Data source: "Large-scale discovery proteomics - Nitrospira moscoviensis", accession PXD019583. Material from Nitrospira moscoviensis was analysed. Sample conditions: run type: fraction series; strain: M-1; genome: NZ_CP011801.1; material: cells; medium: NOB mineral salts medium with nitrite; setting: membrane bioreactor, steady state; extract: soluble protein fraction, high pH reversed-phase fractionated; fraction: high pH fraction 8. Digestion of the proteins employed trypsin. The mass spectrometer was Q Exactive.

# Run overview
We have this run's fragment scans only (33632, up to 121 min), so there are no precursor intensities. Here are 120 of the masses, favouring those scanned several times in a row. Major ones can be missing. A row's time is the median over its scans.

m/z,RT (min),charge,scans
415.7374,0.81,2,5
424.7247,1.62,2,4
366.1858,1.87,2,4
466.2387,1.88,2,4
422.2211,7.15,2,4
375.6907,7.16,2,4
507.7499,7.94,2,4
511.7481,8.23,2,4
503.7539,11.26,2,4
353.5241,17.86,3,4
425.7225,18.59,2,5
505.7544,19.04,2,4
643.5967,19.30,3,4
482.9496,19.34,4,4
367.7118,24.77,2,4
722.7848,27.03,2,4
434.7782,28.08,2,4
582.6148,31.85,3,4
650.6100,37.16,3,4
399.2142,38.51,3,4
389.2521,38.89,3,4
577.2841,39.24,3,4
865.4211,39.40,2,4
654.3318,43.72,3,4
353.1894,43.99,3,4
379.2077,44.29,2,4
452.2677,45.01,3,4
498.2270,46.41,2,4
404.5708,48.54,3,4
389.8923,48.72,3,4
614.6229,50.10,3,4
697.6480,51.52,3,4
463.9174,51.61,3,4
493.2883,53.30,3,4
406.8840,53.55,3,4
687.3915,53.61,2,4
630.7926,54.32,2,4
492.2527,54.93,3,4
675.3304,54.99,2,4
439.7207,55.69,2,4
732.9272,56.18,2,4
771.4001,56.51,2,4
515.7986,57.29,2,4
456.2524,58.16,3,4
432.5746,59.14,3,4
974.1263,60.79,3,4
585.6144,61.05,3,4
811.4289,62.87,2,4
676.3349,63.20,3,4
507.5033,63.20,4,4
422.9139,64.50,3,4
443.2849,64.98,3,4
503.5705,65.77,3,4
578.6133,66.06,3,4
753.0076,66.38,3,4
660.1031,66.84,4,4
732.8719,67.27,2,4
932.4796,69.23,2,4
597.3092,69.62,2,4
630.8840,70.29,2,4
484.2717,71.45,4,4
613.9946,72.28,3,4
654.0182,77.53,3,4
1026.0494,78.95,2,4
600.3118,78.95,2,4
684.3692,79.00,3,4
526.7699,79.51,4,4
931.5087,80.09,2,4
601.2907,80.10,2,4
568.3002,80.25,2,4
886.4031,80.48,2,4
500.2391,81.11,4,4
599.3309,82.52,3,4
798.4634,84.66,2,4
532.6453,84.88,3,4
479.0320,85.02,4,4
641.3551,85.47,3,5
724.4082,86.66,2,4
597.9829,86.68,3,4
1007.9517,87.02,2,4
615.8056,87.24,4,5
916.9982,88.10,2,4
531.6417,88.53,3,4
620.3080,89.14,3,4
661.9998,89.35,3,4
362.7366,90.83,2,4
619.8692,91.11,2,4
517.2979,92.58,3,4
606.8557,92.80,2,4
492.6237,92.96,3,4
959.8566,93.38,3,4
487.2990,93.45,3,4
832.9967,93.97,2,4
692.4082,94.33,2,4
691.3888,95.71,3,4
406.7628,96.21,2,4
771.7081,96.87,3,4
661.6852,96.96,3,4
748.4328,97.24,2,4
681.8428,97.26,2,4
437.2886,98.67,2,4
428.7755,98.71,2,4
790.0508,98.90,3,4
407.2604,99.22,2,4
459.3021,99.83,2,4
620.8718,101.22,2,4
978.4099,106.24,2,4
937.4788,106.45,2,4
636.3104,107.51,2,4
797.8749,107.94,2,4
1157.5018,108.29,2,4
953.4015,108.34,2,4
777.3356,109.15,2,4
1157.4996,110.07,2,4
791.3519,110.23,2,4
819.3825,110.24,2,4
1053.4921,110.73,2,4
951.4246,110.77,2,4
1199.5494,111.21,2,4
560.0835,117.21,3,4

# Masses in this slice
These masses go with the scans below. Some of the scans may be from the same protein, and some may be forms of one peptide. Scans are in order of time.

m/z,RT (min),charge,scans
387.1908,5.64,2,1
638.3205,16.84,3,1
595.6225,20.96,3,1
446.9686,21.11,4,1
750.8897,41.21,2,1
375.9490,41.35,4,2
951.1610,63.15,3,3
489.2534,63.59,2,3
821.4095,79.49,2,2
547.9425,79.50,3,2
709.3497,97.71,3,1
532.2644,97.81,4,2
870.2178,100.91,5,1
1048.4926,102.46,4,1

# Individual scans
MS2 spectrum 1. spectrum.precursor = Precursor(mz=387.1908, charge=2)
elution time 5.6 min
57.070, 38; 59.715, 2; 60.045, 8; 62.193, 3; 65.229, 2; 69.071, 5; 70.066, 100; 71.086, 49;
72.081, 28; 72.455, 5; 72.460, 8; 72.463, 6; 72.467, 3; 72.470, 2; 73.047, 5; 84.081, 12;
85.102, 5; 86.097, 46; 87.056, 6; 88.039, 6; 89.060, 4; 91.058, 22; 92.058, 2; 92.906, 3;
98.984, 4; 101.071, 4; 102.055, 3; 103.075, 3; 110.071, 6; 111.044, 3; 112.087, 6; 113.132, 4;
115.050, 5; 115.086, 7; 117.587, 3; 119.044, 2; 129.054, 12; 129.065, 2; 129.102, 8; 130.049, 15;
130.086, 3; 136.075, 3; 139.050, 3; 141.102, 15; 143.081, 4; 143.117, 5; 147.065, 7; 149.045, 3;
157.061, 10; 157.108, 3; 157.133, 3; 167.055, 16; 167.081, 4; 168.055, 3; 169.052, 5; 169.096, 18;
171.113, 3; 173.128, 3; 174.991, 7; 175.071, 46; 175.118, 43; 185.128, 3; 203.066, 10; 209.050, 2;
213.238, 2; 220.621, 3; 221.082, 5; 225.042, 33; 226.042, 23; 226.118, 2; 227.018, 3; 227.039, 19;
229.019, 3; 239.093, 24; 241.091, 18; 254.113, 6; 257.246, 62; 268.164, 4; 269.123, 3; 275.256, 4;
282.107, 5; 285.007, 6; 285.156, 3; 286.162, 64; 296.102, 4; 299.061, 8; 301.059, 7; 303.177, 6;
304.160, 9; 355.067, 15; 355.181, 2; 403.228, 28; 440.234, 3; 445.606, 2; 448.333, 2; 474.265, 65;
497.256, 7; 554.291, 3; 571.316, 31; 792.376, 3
Interpreted peaks:
175.118  y1 +R
304.160  y2 +E
403.228  y3 +V
474.265  y4 +A
571.316  y5 +P
286.162  y5++
203.066  b2 +DS
157.108  y1-H2O
554.291  y5-NH3
282.107  b3-H2O
88.039  a1
175.071  a2
268.164  int. PAV
60.045  S immonium
70.066  P immonium
72.081  V immonium
102.055  E immonium
112.087  R-NH3 immonium
Proposed sequence: DSPAVER
Match confidence: high, 99%
Protein: Uncharacterized protein (NITMOv2_3625, A0A0K2GHC7)

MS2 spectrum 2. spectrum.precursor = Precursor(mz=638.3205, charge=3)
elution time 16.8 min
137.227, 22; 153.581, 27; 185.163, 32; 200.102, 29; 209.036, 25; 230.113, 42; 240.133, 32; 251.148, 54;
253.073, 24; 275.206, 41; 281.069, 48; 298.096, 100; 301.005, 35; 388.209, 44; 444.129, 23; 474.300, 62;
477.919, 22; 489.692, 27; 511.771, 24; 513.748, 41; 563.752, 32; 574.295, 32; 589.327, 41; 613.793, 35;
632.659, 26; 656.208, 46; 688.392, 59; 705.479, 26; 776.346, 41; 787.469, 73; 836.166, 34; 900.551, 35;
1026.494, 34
Interpreted peaks:
275.206  y2 +KK
474.300  y4 +AQ
589.327  y5 +D
688.392  y6 +V
787.469  y7 +V
900.551  y8 +I
298.096  b2 +C(cam)H
656.208  b6
563.752  b10++
632.659  precursor-NH3+++
200.102  int. AQ
230.113  int. TQ
Proposed sequence: C(cam)HDGADKTQIVVDAQKK
Match confidence: high, 99%
Protein: Uncharacterized protein (NITMOv2_3625, A0A0K2GHC7)

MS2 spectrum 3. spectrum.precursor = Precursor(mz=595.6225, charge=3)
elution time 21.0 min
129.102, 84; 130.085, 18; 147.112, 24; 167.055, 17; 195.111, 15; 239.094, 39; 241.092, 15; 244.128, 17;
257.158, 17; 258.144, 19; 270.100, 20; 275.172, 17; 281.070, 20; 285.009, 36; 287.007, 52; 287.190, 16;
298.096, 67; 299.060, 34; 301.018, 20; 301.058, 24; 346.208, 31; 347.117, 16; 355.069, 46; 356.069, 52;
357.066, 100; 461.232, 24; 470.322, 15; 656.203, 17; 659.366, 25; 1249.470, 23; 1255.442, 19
Compared with scan 2, this peptide measures about 128.09 Da lighter. Shared peaks include scan 2's b2 and b6. Moved by the same mass: scan 2's y2 to 147.112 (y1 here), y4 to 346.208 (y3 here), y5 to 461.232 (y4 here), y7 to 659.366 (y6 here).
Interpreted peaks:
147.112  y1 +K
275.172  y2 +Q
346.208  y3 +A
461.232  y4 +D
659.366  y6 +VV
298.096  b2 +C(cam)H
656.203  b6
129.102  y1-H2O
130.085  y1-NH3
257.158  y2-H2O
258.144  y2-NH3
270.100  a2
Proposed sequence: C(cam)HDGADKTQIVVDAQK
Match confidence: fairly high, 90%
Protein: Uncharacterized protein (NITMOv2_3625, A0A0K2GHC7)

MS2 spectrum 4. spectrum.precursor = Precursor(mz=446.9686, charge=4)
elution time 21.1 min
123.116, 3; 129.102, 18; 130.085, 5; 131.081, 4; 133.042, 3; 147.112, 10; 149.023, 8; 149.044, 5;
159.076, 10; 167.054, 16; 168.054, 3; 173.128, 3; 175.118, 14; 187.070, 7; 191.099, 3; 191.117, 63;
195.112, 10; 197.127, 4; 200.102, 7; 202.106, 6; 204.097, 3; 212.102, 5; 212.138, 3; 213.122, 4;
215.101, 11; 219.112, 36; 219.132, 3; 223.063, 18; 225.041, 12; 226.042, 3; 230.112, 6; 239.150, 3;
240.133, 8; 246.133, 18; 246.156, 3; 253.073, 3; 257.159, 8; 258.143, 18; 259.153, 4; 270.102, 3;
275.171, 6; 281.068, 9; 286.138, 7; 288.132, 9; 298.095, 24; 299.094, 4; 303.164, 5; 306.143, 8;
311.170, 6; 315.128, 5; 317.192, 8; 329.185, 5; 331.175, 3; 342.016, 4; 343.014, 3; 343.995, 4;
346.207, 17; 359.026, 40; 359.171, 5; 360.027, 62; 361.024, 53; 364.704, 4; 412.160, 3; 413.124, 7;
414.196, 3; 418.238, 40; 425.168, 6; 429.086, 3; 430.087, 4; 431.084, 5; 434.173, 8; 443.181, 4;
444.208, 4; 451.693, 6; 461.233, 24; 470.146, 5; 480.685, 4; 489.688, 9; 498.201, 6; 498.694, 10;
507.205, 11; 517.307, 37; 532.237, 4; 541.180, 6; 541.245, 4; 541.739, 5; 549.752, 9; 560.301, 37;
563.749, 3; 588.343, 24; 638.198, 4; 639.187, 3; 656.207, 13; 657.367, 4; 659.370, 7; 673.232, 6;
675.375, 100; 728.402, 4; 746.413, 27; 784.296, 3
Same neutral mass as scan 3, at another charge and at about the same time. Shared peaks include that scan's b2, b6, y1, y2, y3, y4 and y6.
Interpreted peaks:
147.112  y1 +K
275.171  y2 +Q
346.207  y3 +A
461.233  y4 +D
560.301  y5 +V
659.370  y6 +V
298.095  b2 +C(cam)H
413.124  b3 +D
470.146  b4 +G
541.180  b5 +A
656.207  b6 +D
784.296  b7 +K
443.181  b8++ +T
507.205  b9++ +Q
563.749  b10++ +I
129.102  y1-H2O
130.085  y1-NH3
257.159  y2-H2O
258.143  y2-NH3
329.185  y3-NH3
444.208  y4-NH3
638.198  b6-H2O
434.173  b8-H2O++
498.201  b9-H2O++
498.694  b9-NH3++
133.042  a1
270.102  a2
286.138  int. VDA
315.128  int. DAQ
414.196  int. VDAQ
Proposed sequence: C(cam)HDGADKTQIVVDAQK
Match confidence: high, 99%
Protein: Uncharacterized protein (NITMOv2_3625, A0A0K2GHC7)

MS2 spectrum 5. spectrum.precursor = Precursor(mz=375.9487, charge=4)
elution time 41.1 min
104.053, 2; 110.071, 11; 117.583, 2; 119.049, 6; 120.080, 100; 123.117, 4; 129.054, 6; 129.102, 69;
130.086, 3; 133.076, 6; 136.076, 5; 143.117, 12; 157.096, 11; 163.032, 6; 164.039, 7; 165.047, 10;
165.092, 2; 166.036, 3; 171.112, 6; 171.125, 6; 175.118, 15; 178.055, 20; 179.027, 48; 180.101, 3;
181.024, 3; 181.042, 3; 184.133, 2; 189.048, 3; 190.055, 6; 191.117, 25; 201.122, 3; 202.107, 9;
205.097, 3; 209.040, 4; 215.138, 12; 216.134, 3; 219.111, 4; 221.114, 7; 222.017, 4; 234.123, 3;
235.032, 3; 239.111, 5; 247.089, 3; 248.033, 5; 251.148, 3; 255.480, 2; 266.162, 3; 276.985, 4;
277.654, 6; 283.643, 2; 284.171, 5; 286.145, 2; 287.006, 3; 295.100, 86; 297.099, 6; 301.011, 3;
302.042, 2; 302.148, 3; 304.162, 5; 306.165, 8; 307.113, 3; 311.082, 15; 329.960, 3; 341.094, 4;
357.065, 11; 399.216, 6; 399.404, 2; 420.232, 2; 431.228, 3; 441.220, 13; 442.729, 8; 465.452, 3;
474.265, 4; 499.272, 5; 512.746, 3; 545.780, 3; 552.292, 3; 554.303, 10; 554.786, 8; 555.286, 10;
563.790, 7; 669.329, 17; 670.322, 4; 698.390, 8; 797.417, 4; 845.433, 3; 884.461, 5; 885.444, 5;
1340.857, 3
Interpreted peaks:
175.118  y1 +R
304.162  y2 +E
441.220  y3 +H
221.114  y3++
554.303  y4 +I
277.654  y4++
669.329  y5 +D
797.417  y6 +K
399.216  y6++
884.461  y7 +S
442.729  y7++
499.272  y8++ +L
563.790  y9++ +E
219.111  b2 +AF
554.786  y9-H2O++
555.286  y9-NH3++
191.117  a2
110.071  H immonium
120.080  F immonium
Proposed sequence: AFGVELSKDIHER
Match confidence: high, 99%
Protein: Uncharacterized protein (NITMOv2_3625, A0A0K2GHC7)

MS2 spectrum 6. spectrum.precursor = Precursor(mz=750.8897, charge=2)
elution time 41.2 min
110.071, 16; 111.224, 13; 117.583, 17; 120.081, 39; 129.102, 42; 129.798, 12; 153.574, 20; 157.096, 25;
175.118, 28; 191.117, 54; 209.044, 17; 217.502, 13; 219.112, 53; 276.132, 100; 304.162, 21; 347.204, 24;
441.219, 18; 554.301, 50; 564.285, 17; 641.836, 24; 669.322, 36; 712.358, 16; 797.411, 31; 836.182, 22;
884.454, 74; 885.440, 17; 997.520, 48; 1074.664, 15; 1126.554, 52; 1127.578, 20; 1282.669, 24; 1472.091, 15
The same neutral mass as scan 5, at another charge and at about the same time. The peaks in common include scan 5's b2, y1, y2, y3, y4, y5 and y7.
Interpreted peaks:
175.118  y1 +R
304.162  y2 +E
441.219  y3 +H
554.301  y4 +I
669.322  y5 +D
884.454  y7 +SK
1282.669  y11
641.836  y11++
219.112  b2 +AF
276.132  b3 +G
191.117  a2
129.102  int. GV-CO
157.096  int. GV
110.071  H immonium
120.081  F immonium
Proposed sequence: AFGVELSKDIHER
Match confidence: high, 99%
Protein: Uncharacterized protein (NITMOv2_3625, A0A0K2GHC7)

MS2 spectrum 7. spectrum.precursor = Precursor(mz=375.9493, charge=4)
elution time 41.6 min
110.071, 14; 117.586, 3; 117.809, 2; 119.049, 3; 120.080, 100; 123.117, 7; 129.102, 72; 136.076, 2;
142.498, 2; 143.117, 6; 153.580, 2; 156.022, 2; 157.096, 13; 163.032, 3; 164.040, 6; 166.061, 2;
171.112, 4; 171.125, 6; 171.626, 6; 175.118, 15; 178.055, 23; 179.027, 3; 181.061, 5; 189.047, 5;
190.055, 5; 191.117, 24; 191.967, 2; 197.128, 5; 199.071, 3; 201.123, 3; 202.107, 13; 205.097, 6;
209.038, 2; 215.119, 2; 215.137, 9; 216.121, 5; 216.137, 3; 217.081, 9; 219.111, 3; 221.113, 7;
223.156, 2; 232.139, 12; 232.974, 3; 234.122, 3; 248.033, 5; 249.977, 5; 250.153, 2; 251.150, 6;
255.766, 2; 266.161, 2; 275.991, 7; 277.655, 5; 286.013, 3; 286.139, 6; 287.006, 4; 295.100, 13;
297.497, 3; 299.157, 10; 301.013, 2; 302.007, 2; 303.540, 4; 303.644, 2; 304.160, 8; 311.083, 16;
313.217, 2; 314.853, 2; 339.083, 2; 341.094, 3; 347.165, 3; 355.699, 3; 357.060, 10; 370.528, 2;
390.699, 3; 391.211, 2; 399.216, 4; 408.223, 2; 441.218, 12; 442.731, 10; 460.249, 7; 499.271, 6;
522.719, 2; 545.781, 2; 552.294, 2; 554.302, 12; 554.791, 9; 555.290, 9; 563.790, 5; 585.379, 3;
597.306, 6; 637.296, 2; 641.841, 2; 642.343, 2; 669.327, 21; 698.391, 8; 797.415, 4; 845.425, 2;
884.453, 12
Same precursor as scan 5 and at about the same time. Recurring here: that scan's y4++, y5, y6, y6++, y7, y7++, y8++ and y9++.
Interpreted peaks:
175.118  y1 +R
304.160  y2 +E
441.218  y3 +H
221.113  y3++
554.302  y4 +I
277.655  y4++
669.327  y5 +D
797.415  y6 +K
399.216  y6++
884.453  y7 +S
442.731  y7++
499.271  y8++ +L
563.790  y9++ +E
641.841  y11++ +GV
219.111  b2 +AF
390.699  y6-NH3++
554.791  y9-H2O++
191.117  a2
129.102  int. GV-CO
157.096  int. GV
201.123  int. LS
205.097  int. FG
223.156  int. IH-CO
251.150  int. IH
286.139  int. GVE
110.071  H immonium
120.080  F immonium
555.290  y9-H2O++ 13C
642.343  y11++ 13C
Proposed sequence: AFGVELSKDIHER
Match confidence: high, 99%
Protein: Uncharacterized protein (NITMOv2_3625, A0A0K2GHC7)

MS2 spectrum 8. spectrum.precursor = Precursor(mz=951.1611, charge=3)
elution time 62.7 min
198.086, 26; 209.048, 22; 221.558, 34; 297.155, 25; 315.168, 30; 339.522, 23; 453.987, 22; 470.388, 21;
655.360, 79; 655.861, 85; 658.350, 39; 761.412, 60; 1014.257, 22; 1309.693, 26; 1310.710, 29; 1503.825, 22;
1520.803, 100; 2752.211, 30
Interpreted peaks:
658.350  y6
1309.693  y12
655.360  y12++
1520.803  y14 +PN
315.168  b3 +QSV
198.086  b2-H2O
297.155  b3-H2O
655.861  y12++ 13C
Proposed sequence: QSVQSATSSATAVIPNPPTIKDSPAVER
Match confidence: low, 60%
Protein: Uncharacterized protein (NITMOv2_3625, A0A0K2GHC7), if the peptide is right

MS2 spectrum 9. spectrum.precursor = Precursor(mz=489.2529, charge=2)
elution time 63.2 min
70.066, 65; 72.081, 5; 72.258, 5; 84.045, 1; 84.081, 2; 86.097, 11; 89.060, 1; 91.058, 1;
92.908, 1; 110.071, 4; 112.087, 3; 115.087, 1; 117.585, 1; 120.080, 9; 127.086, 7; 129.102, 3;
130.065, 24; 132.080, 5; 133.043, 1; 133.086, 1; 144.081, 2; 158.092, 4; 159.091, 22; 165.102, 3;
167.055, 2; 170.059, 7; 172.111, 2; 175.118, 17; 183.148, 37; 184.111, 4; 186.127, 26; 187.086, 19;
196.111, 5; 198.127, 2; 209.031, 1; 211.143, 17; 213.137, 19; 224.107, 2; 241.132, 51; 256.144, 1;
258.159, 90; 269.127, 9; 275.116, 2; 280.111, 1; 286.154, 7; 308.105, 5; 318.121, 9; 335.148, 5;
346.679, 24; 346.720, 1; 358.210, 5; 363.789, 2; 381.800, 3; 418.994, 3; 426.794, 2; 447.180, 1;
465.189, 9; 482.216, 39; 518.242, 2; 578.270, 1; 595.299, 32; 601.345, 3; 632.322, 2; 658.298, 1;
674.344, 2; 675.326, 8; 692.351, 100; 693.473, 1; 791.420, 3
Interpreted peaks:
175.118  y1 +R
335.148  y2 +C(cam)
482.216  y3 +F
595.299  y4 +L
692.351  y5 +P
346.679  y5++
791.420  y6 +V
286.154  b2 +WV
158.092  y1-NH3
318.121  y2-NH3
465.189  y3-NH3
578.270  y4-NH3
675.326  y5-NH3
258.159  a2
183.148  int. PL-CO
211.143  int. PL
280.111  int. FC(cam)-CO
308.105  int. FC(cam)
358.210  int. PLF
518.242  int. PLFC(cam)
70.066  P immonium
72.081  V immonium
86.097  L/I immonium
112.087  R-NH3 immonium
120.080  F immonium
133.043  C(cam) immonium
159.091  W immonium
Proposed sequence: WVPLFC(cam)R
Match confidence: high, 99%
Protein: Uncharacterized protein (NITMOv2_3625, A0A0K2GHC7)

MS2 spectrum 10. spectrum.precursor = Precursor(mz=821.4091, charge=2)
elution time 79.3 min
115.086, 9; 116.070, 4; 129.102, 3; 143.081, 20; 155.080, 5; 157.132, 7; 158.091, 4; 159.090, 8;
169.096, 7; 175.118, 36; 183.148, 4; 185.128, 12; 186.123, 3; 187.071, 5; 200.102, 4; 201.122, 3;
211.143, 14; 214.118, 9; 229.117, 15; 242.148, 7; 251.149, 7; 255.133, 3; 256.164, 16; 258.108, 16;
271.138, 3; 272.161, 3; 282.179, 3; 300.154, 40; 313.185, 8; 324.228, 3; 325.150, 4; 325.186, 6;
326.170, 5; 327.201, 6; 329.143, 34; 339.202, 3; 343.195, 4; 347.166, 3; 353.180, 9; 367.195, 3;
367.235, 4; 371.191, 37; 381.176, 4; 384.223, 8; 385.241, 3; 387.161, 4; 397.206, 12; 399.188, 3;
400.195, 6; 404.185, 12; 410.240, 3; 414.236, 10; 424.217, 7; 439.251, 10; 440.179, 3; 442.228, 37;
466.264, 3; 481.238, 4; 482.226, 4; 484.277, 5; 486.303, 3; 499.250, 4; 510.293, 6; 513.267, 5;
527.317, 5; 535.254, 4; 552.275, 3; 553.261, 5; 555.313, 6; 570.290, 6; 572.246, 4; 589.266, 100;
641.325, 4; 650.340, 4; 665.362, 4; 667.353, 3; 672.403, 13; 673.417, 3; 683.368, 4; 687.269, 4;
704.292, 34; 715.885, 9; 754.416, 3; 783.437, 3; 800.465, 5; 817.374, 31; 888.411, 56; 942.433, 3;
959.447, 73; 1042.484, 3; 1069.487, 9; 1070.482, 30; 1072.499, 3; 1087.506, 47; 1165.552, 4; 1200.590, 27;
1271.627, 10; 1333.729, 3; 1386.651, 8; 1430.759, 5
Interpreted peaks:
175.118  y1 +R
347.166  y3 +GD
404.185  y4 +G
589.266  y6 +GQ
704.292  y7 +D
817.374  y8 +L
888.411  y9 +A
959.447  y10 +A
1087.506  y11 +Q
1200.590  y12 +L
1271.627  y13 +A
1386.651  y14 +D
143.081  b2 +AA
256.164  b3 +L
371.191  b4 +D
442.228  b5 +A
555.313  b6 +L
683.368  b7 +Q
158.091  y1-NH3
387.161  y4-NH3
687.269  y7-NH3
1069.487  y11-H2O
1070.482  y11-NH3
535.254  y11-H2O++
353.180  b4-H2O
424.217  b5-H2O
665.362  b7-H2O
115.086  a2
343.195  a4
414.236  a5
527.317  a6
157.132  int. AL-CO
185.128  int. AL
187.071  int. DA
200.102  int. QA
201.122  int. LD-CO
229.117  int. LD
242.148  int. LQ
271.138  int. QAA
300.154  int. ALD
313.185  int. ALQ
384.223  int. ALQA
Proposed sequence: AALDALQAALDGQGGDR
Match confidence: high, 99%
Protein: Uncharacterized protein (NITMOv2_3625, A0A0K2GHC7)

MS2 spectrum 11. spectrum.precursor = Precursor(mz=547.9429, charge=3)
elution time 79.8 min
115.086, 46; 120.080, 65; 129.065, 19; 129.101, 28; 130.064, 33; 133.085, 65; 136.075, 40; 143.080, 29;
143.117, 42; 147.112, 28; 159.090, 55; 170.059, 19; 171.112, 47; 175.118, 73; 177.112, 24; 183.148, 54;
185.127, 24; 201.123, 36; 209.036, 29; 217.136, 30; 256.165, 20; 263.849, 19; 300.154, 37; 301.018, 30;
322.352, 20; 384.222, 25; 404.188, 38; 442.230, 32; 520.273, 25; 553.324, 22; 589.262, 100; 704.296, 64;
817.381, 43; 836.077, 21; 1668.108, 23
Same neutral mass as scan 10, in a different charge state. Recurring here: scan 10's b2, b3, b5, y1, y4, y6, y7 and y8.
Interpreted peaks:
175.118  y1 +R
404.188  y4 +GGD
589.262  y6 +GQ
704.296  y7 +D
817.381  y8 +L
143.080  b2 +AA
256.165  b3 +L
442.230  b5 +DA
115.086  a2
300.154  int. ALD
384.222  int. ALQA
Proposed sequence: AALDALQAALDGQGGDR
Match confidence: high, 99%
Protein: Uncharacterized protein (NITMOv2_3625, A0A0K2GHC7)

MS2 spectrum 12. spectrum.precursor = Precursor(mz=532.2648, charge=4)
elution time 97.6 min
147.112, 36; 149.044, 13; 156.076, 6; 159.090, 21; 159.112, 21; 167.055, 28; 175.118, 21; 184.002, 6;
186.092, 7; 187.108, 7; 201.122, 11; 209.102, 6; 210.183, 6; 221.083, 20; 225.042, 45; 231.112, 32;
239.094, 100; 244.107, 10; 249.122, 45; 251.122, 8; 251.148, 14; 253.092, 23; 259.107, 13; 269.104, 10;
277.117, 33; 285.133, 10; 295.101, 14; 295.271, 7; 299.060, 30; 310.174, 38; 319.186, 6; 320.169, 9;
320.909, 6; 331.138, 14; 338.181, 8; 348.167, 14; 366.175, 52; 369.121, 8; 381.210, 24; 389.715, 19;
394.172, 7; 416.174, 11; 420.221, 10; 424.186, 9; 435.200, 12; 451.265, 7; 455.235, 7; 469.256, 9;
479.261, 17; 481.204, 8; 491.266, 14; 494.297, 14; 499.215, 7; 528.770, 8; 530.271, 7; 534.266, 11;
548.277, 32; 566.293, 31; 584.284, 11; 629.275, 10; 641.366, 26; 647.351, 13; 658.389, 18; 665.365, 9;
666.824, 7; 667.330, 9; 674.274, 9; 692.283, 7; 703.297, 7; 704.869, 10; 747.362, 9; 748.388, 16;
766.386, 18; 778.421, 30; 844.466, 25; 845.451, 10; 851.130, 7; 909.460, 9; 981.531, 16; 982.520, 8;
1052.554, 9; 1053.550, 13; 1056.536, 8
Interpreted peaks:
147.112  y1 +K
310.174  y2 +Y
381.210  y3 +A
494.297  y4 +L
641.366  y5 +F
778.421  y6 +H
389.715  y6++
909.460  y7 +M
455.235  y7++
1056.536  y8 +F
528.770  y8++
666.824  y10++ +FE
366.175  b3 +LDH
479.261  b4 +L
566.293  b5 +S
665.365  b6 +V
584.284  y9-H2O++
348.167  b3-H2O
548.277  b5-H2O
647.351  b6-H2O
201.122  a2
338.181  a3
451.265  a4
416.174  int. FMH
424.186  int. FEF
469.256  int. HFLA
667.330  y10++ 13C
Proposed sequence: LDHLSVEFEFMHFLAYK
Match confidence: high, 99%
Protein: Uncharacterized protein (NITMOv2_3625, A0A0K2GHC7)

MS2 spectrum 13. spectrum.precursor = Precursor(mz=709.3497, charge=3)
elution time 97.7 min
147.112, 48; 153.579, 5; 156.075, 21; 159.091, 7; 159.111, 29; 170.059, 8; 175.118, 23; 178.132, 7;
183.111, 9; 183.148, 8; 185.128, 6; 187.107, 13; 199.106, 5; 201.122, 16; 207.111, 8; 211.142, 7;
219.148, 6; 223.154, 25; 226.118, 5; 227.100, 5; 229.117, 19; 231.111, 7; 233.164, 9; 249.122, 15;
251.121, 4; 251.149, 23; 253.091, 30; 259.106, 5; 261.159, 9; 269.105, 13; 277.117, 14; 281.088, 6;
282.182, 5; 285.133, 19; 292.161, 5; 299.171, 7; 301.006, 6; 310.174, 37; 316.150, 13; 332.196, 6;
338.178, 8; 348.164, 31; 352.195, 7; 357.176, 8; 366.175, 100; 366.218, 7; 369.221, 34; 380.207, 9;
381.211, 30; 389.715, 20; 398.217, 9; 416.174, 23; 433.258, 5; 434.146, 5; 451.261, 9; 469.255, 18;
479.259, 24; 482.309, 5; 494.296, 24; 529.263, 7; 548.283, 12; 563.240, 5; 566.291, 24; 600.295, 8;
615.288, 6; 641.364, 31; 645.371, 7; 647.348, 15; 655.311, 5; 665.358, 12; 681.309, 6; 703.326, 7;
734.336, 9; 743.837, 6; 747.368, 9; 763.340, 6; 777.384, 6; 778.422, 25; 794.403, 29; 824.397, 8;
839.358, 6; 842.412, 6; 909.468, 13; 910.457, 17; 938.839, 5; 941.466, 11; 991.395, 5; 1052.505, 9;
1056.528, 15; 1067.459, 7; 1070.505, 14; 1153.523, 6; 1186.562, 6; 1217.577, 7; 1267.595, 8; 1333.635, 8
The same neutral mass as scan 12, in a different charge state and at about the same time. Recurring here: that scan's y2, y3, y4, y5, y6, y6++, y7 and y8.
Interpreted peaks:
147.112  y1 +K
310.174  y2 +Y
381.211  y3 +A
494.296  y4 +L
641.364  y5 +F
778.422  y6 +H
389.715  y6++
909.468  y7 +M
1056.528  y8 +F
824.397  y13++
229.117  b2 +LD
366.175  b3 +H
479.259  b4 +L
566.291  b5 +S
665.358  b6 +V
794.403  b7 +E
941.466  b8 +F
1070.505  b9 +E
1217.577  b10 +F
348.164  b3-H2O
548.283  b5-H2O
647.348  b6-H2O
1052.505  b9-H2O
734.336  b12-H2O++
201.122  a2
338.178  a3
451.261  a4
159.111  int. SV-CO
185.128  int. LA
187.107  int. SV
223.154  int. HL-CO
233.164  int. FL-CO
249.122  int. EF-CO
251.149  int. HL
253.091  int. DH
259.106  int. EF-H2O
261.159  int. FL
269.105  int. MH
277.117  int. EF
285.133  int. HF
316.150  int. SVE
332.196  int. FLA
398.217  int. HFL
416.174  int. FMH
469.255  int. HFLA
563.240  int. FMHF
Proposed sequence: LDHLSVEFEFMHFLAYK
Match confidence: high, 99%
Protein: Uncharacterized protein (NITMOv2_3625, A0A0K2GHC7)

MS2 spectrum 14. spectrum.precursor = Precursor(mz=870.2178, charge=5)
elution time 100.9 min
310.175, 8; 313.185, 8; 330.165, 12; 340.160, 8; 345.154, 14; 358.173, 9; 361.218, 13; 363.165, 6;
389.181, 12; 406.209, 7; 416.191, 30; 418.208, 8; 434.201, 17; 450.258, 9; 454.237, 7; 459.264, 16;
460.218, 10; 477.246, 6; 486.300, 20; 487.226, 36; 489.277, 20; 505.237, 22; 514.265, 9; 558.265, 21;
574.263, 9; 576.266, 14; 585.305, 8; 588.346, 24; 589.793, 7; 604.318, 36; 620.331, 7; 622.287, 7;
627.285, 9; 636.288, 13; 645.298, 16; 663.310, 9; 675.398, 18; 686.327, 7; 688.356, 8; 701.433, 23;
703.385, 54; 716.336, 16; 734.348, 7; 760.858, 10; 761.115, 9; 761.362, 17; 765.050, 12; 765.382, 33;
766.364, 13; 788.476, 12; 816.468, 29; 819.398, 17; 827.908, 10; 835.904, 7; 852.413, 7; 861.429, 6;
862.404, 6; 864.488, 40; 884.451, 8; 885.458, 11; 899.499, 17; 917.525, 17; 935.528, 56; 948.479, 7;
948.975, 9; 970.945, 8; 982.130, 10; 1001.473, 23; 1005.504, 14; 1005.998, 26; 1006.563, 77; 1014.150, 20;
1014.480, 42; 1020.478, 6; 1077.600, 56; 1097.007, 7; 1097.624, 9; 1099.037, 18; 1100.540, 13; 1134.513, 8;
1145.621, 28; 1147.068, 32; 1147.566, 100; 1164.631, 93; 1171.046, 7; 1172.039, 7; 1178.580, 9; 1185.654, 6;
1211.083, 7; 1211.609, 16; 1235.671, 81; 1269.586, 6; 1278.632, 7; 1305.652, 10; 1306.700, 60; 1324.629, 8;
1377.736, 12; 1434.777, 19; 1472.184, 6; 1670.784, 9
Interpreted peaks:
310.175  y2 +YK
514.265  y4 +GF
585.305  y5 +A
1001.473  y9
1100.540  y10 +V
1324.629  y12 +SH
1670.784  y15 +FAQ
835.904  y15++
1097.007  y20++
1472.184  y26++
1014.150  y27+++ +P
604.318  b5
703.385  b6 +V
816.468  b7 +I
917.525  b8 +T
459.264  b8++
1145.621  b10 +LD
1305.652  b11 +C(cam)
852.413  y8-H2O
899.499  b8-H2O
450.258  b8-H2O++
1211.083  b21-H2O++
788.476  a7
1014.480  y27+++ 13C
Proposed sequence: RVFSNVITLDC(cam)PPYETLFGNDHVFAQSHVMGDIAGFYK selected as M+2
Match confidence: medium, 80%
Competing matches: RVFSNVITLDC(cam)PPYETLFGN(deam)DHVFAQSHVMGDIAGFYK selected as M+1 [very low, 5%]
Protein: Uncharacterized protein (NITMOv2_3625, A0A0K2GHC7)

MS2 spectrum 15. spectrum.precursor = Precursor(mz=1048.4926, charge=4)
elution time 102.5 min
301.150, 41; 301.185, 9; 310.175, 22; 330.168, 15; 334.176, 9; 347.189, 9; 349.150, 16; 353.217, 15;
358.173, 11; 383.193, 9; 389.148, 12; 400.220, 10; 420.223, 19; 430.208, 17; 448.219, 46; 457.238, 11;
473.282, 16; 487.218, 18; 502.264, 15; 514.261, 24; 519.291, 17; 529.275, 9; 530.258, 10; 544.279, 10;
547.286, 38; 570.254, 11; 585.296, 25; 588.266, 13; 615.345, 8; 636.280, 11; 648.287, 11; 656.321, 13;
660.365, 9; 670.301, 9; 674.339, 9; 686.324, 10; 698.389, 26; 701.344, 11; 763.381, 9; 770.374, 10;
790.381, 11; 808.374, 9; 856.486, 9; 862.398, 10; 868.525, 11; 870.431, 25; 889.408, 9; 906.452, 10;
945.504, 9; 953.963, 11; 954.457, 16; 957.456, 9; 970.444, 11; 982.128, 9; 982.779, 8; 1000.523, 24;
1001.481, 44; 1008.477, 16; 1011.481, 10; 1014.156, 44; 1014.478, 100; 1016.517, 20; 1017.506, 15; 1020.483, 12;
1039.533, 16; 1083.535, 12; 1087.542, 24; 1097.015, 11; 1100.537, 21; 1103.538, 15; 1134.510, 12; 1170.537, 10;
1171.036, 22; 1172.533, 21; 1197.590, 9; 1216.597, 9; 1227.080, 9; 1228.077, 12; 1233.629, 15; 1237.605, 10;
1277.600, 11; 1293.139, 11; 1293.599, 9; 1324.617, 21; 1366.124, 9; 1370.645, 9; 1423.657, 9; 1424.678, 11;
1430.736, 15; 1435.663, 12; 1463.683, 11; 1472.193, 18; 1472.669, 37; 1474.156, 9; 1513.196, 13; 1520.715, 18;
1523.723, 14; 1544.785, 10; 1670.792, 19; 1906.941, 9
Interpreted peaks:
310.175  y2 +YK
457.238  y3 +F
514.261  y4 +G
585.296  y5 +A
698.389  y6 +I
870.431  y8 +GD
1001.481  y9 +M
1100.537  y10 +V
1237.605  y11 +H
1324.617  y12 +S
1523.723  y14 +AQ
1670.792  y15 +F
1906.941  y17 +HV
953.963  y17++
1011.481  y18++ +D
1097.015  y20++ +GN
1170.537  y21++ +F
1227.080  y22++ +L
1277.600  y23++ +T
1423.657  y25++ +YE
1472.193  y26++ +P
1520.715  y27++ +P
1014.156  y27+++
334.176  b3 +VFS
448.219  b4 +N
547.286  b5 +V
660.365  b6 +I
1083.535  y10-NH3
1435.663  y13-NH3
1463.683  y26-NH3++
430.208  b4-H2O
529.275  b5-H2O
530.258  b5-NH3
856.486  b8-H2O
1424.678  b25-NH3++
420.223  a4
519.291  a5
301.150  int. SNV
349.150  int. FSN
358.173  int. PPY
389.148  int. LDC(cam)
487.218  int. PPYE
588.266  int. PPYET
701.344  int. PPYETL
954.457  y17++ 13C
1171.036  y21++ 13C
Proposed sequence: VFSNVITLDC(cam)PPYETLFGNDHVFAQSHVMGDIAGFYK selected as M+2
Match confidence: fairly high, 90%
Protein: Uncharacterized protein (NITMOv2_3625, A0A0K2GHC7)

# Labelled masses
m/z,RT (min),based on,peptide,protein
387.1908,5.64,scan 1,DSPAVER,Uncharacterized protein (A0A0K2GHC7)
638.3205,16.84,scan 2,C(cam)HDGADKTQIVVDAQKK,Uncharacterized protein (A0A0K2GHC7)
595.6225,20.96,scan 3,C(cam)HDGADKTQIVVDAQK,Uncharacterized protein (A0A0K2GHC7)
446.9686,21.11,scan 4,C(cam)HDGADKTQIVVDAQK,Uncharacterized protein (A0A0K2GHC7)
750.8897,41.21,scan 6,AFGVELSKDIHER,Uncharacterized protein (A0A0K2GHC7)
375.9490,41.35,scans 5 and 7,AFGVELSKDIHER,Uncharacterized protein (A0A0K2GHC7)
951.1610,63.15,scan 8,QSVQSATSSATAVIPNPPTIKDSPAVER (uncertain),"Uncharacterized protein (A0A0K2GHC7), if the peptide is right"
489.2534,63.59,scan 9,WVPLFC(cam)R,Uncharacterized protein (A0A0K2GHC7)
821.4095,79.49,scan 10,AALDALQAALDGQGGDR,Uncharacterized protein (A0A0K2GHC7)
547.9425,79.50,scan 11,AALDALQAALDGQGGDR,Uncharacterized protein (A0A0K2GHC7)
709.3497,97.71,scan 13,LDHLSVEFEFMHFLAYK,Uncharacterized protein (A0A0K2GHC7)
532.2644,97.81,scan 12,LDHLSVEFEFMHFLAYK,Uncharacterized protein (A0A0K2GHC7)
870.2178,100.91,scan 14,RVFSNVITLDC(cam)PPYETLFGNDHVFAQSHVMGDIAGFYK selected as M+2 (uncertain),Uncharacterized protein (A0A0K2GHC7)
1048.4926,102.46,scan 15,VFSNVITLDC(cam)PPYETLFGNDHVFAQSHVMGDIAGFYK selected as M+2,Uncharacterized protein (A0A0K2GHC7)

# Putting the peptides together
- Scans 1, 2, 3, 4, 5, 6, 7, 9, 10, 11, 12, 13, 14 and 15: 9 peptides of Uncharacterized protein (NITMOv2_3625, A0A0K2GHC7). These scans cover residues 40-46, 84-100, 137-204, 210-226 and 235-241 of its 337 residues. Scan 8 may belong here too.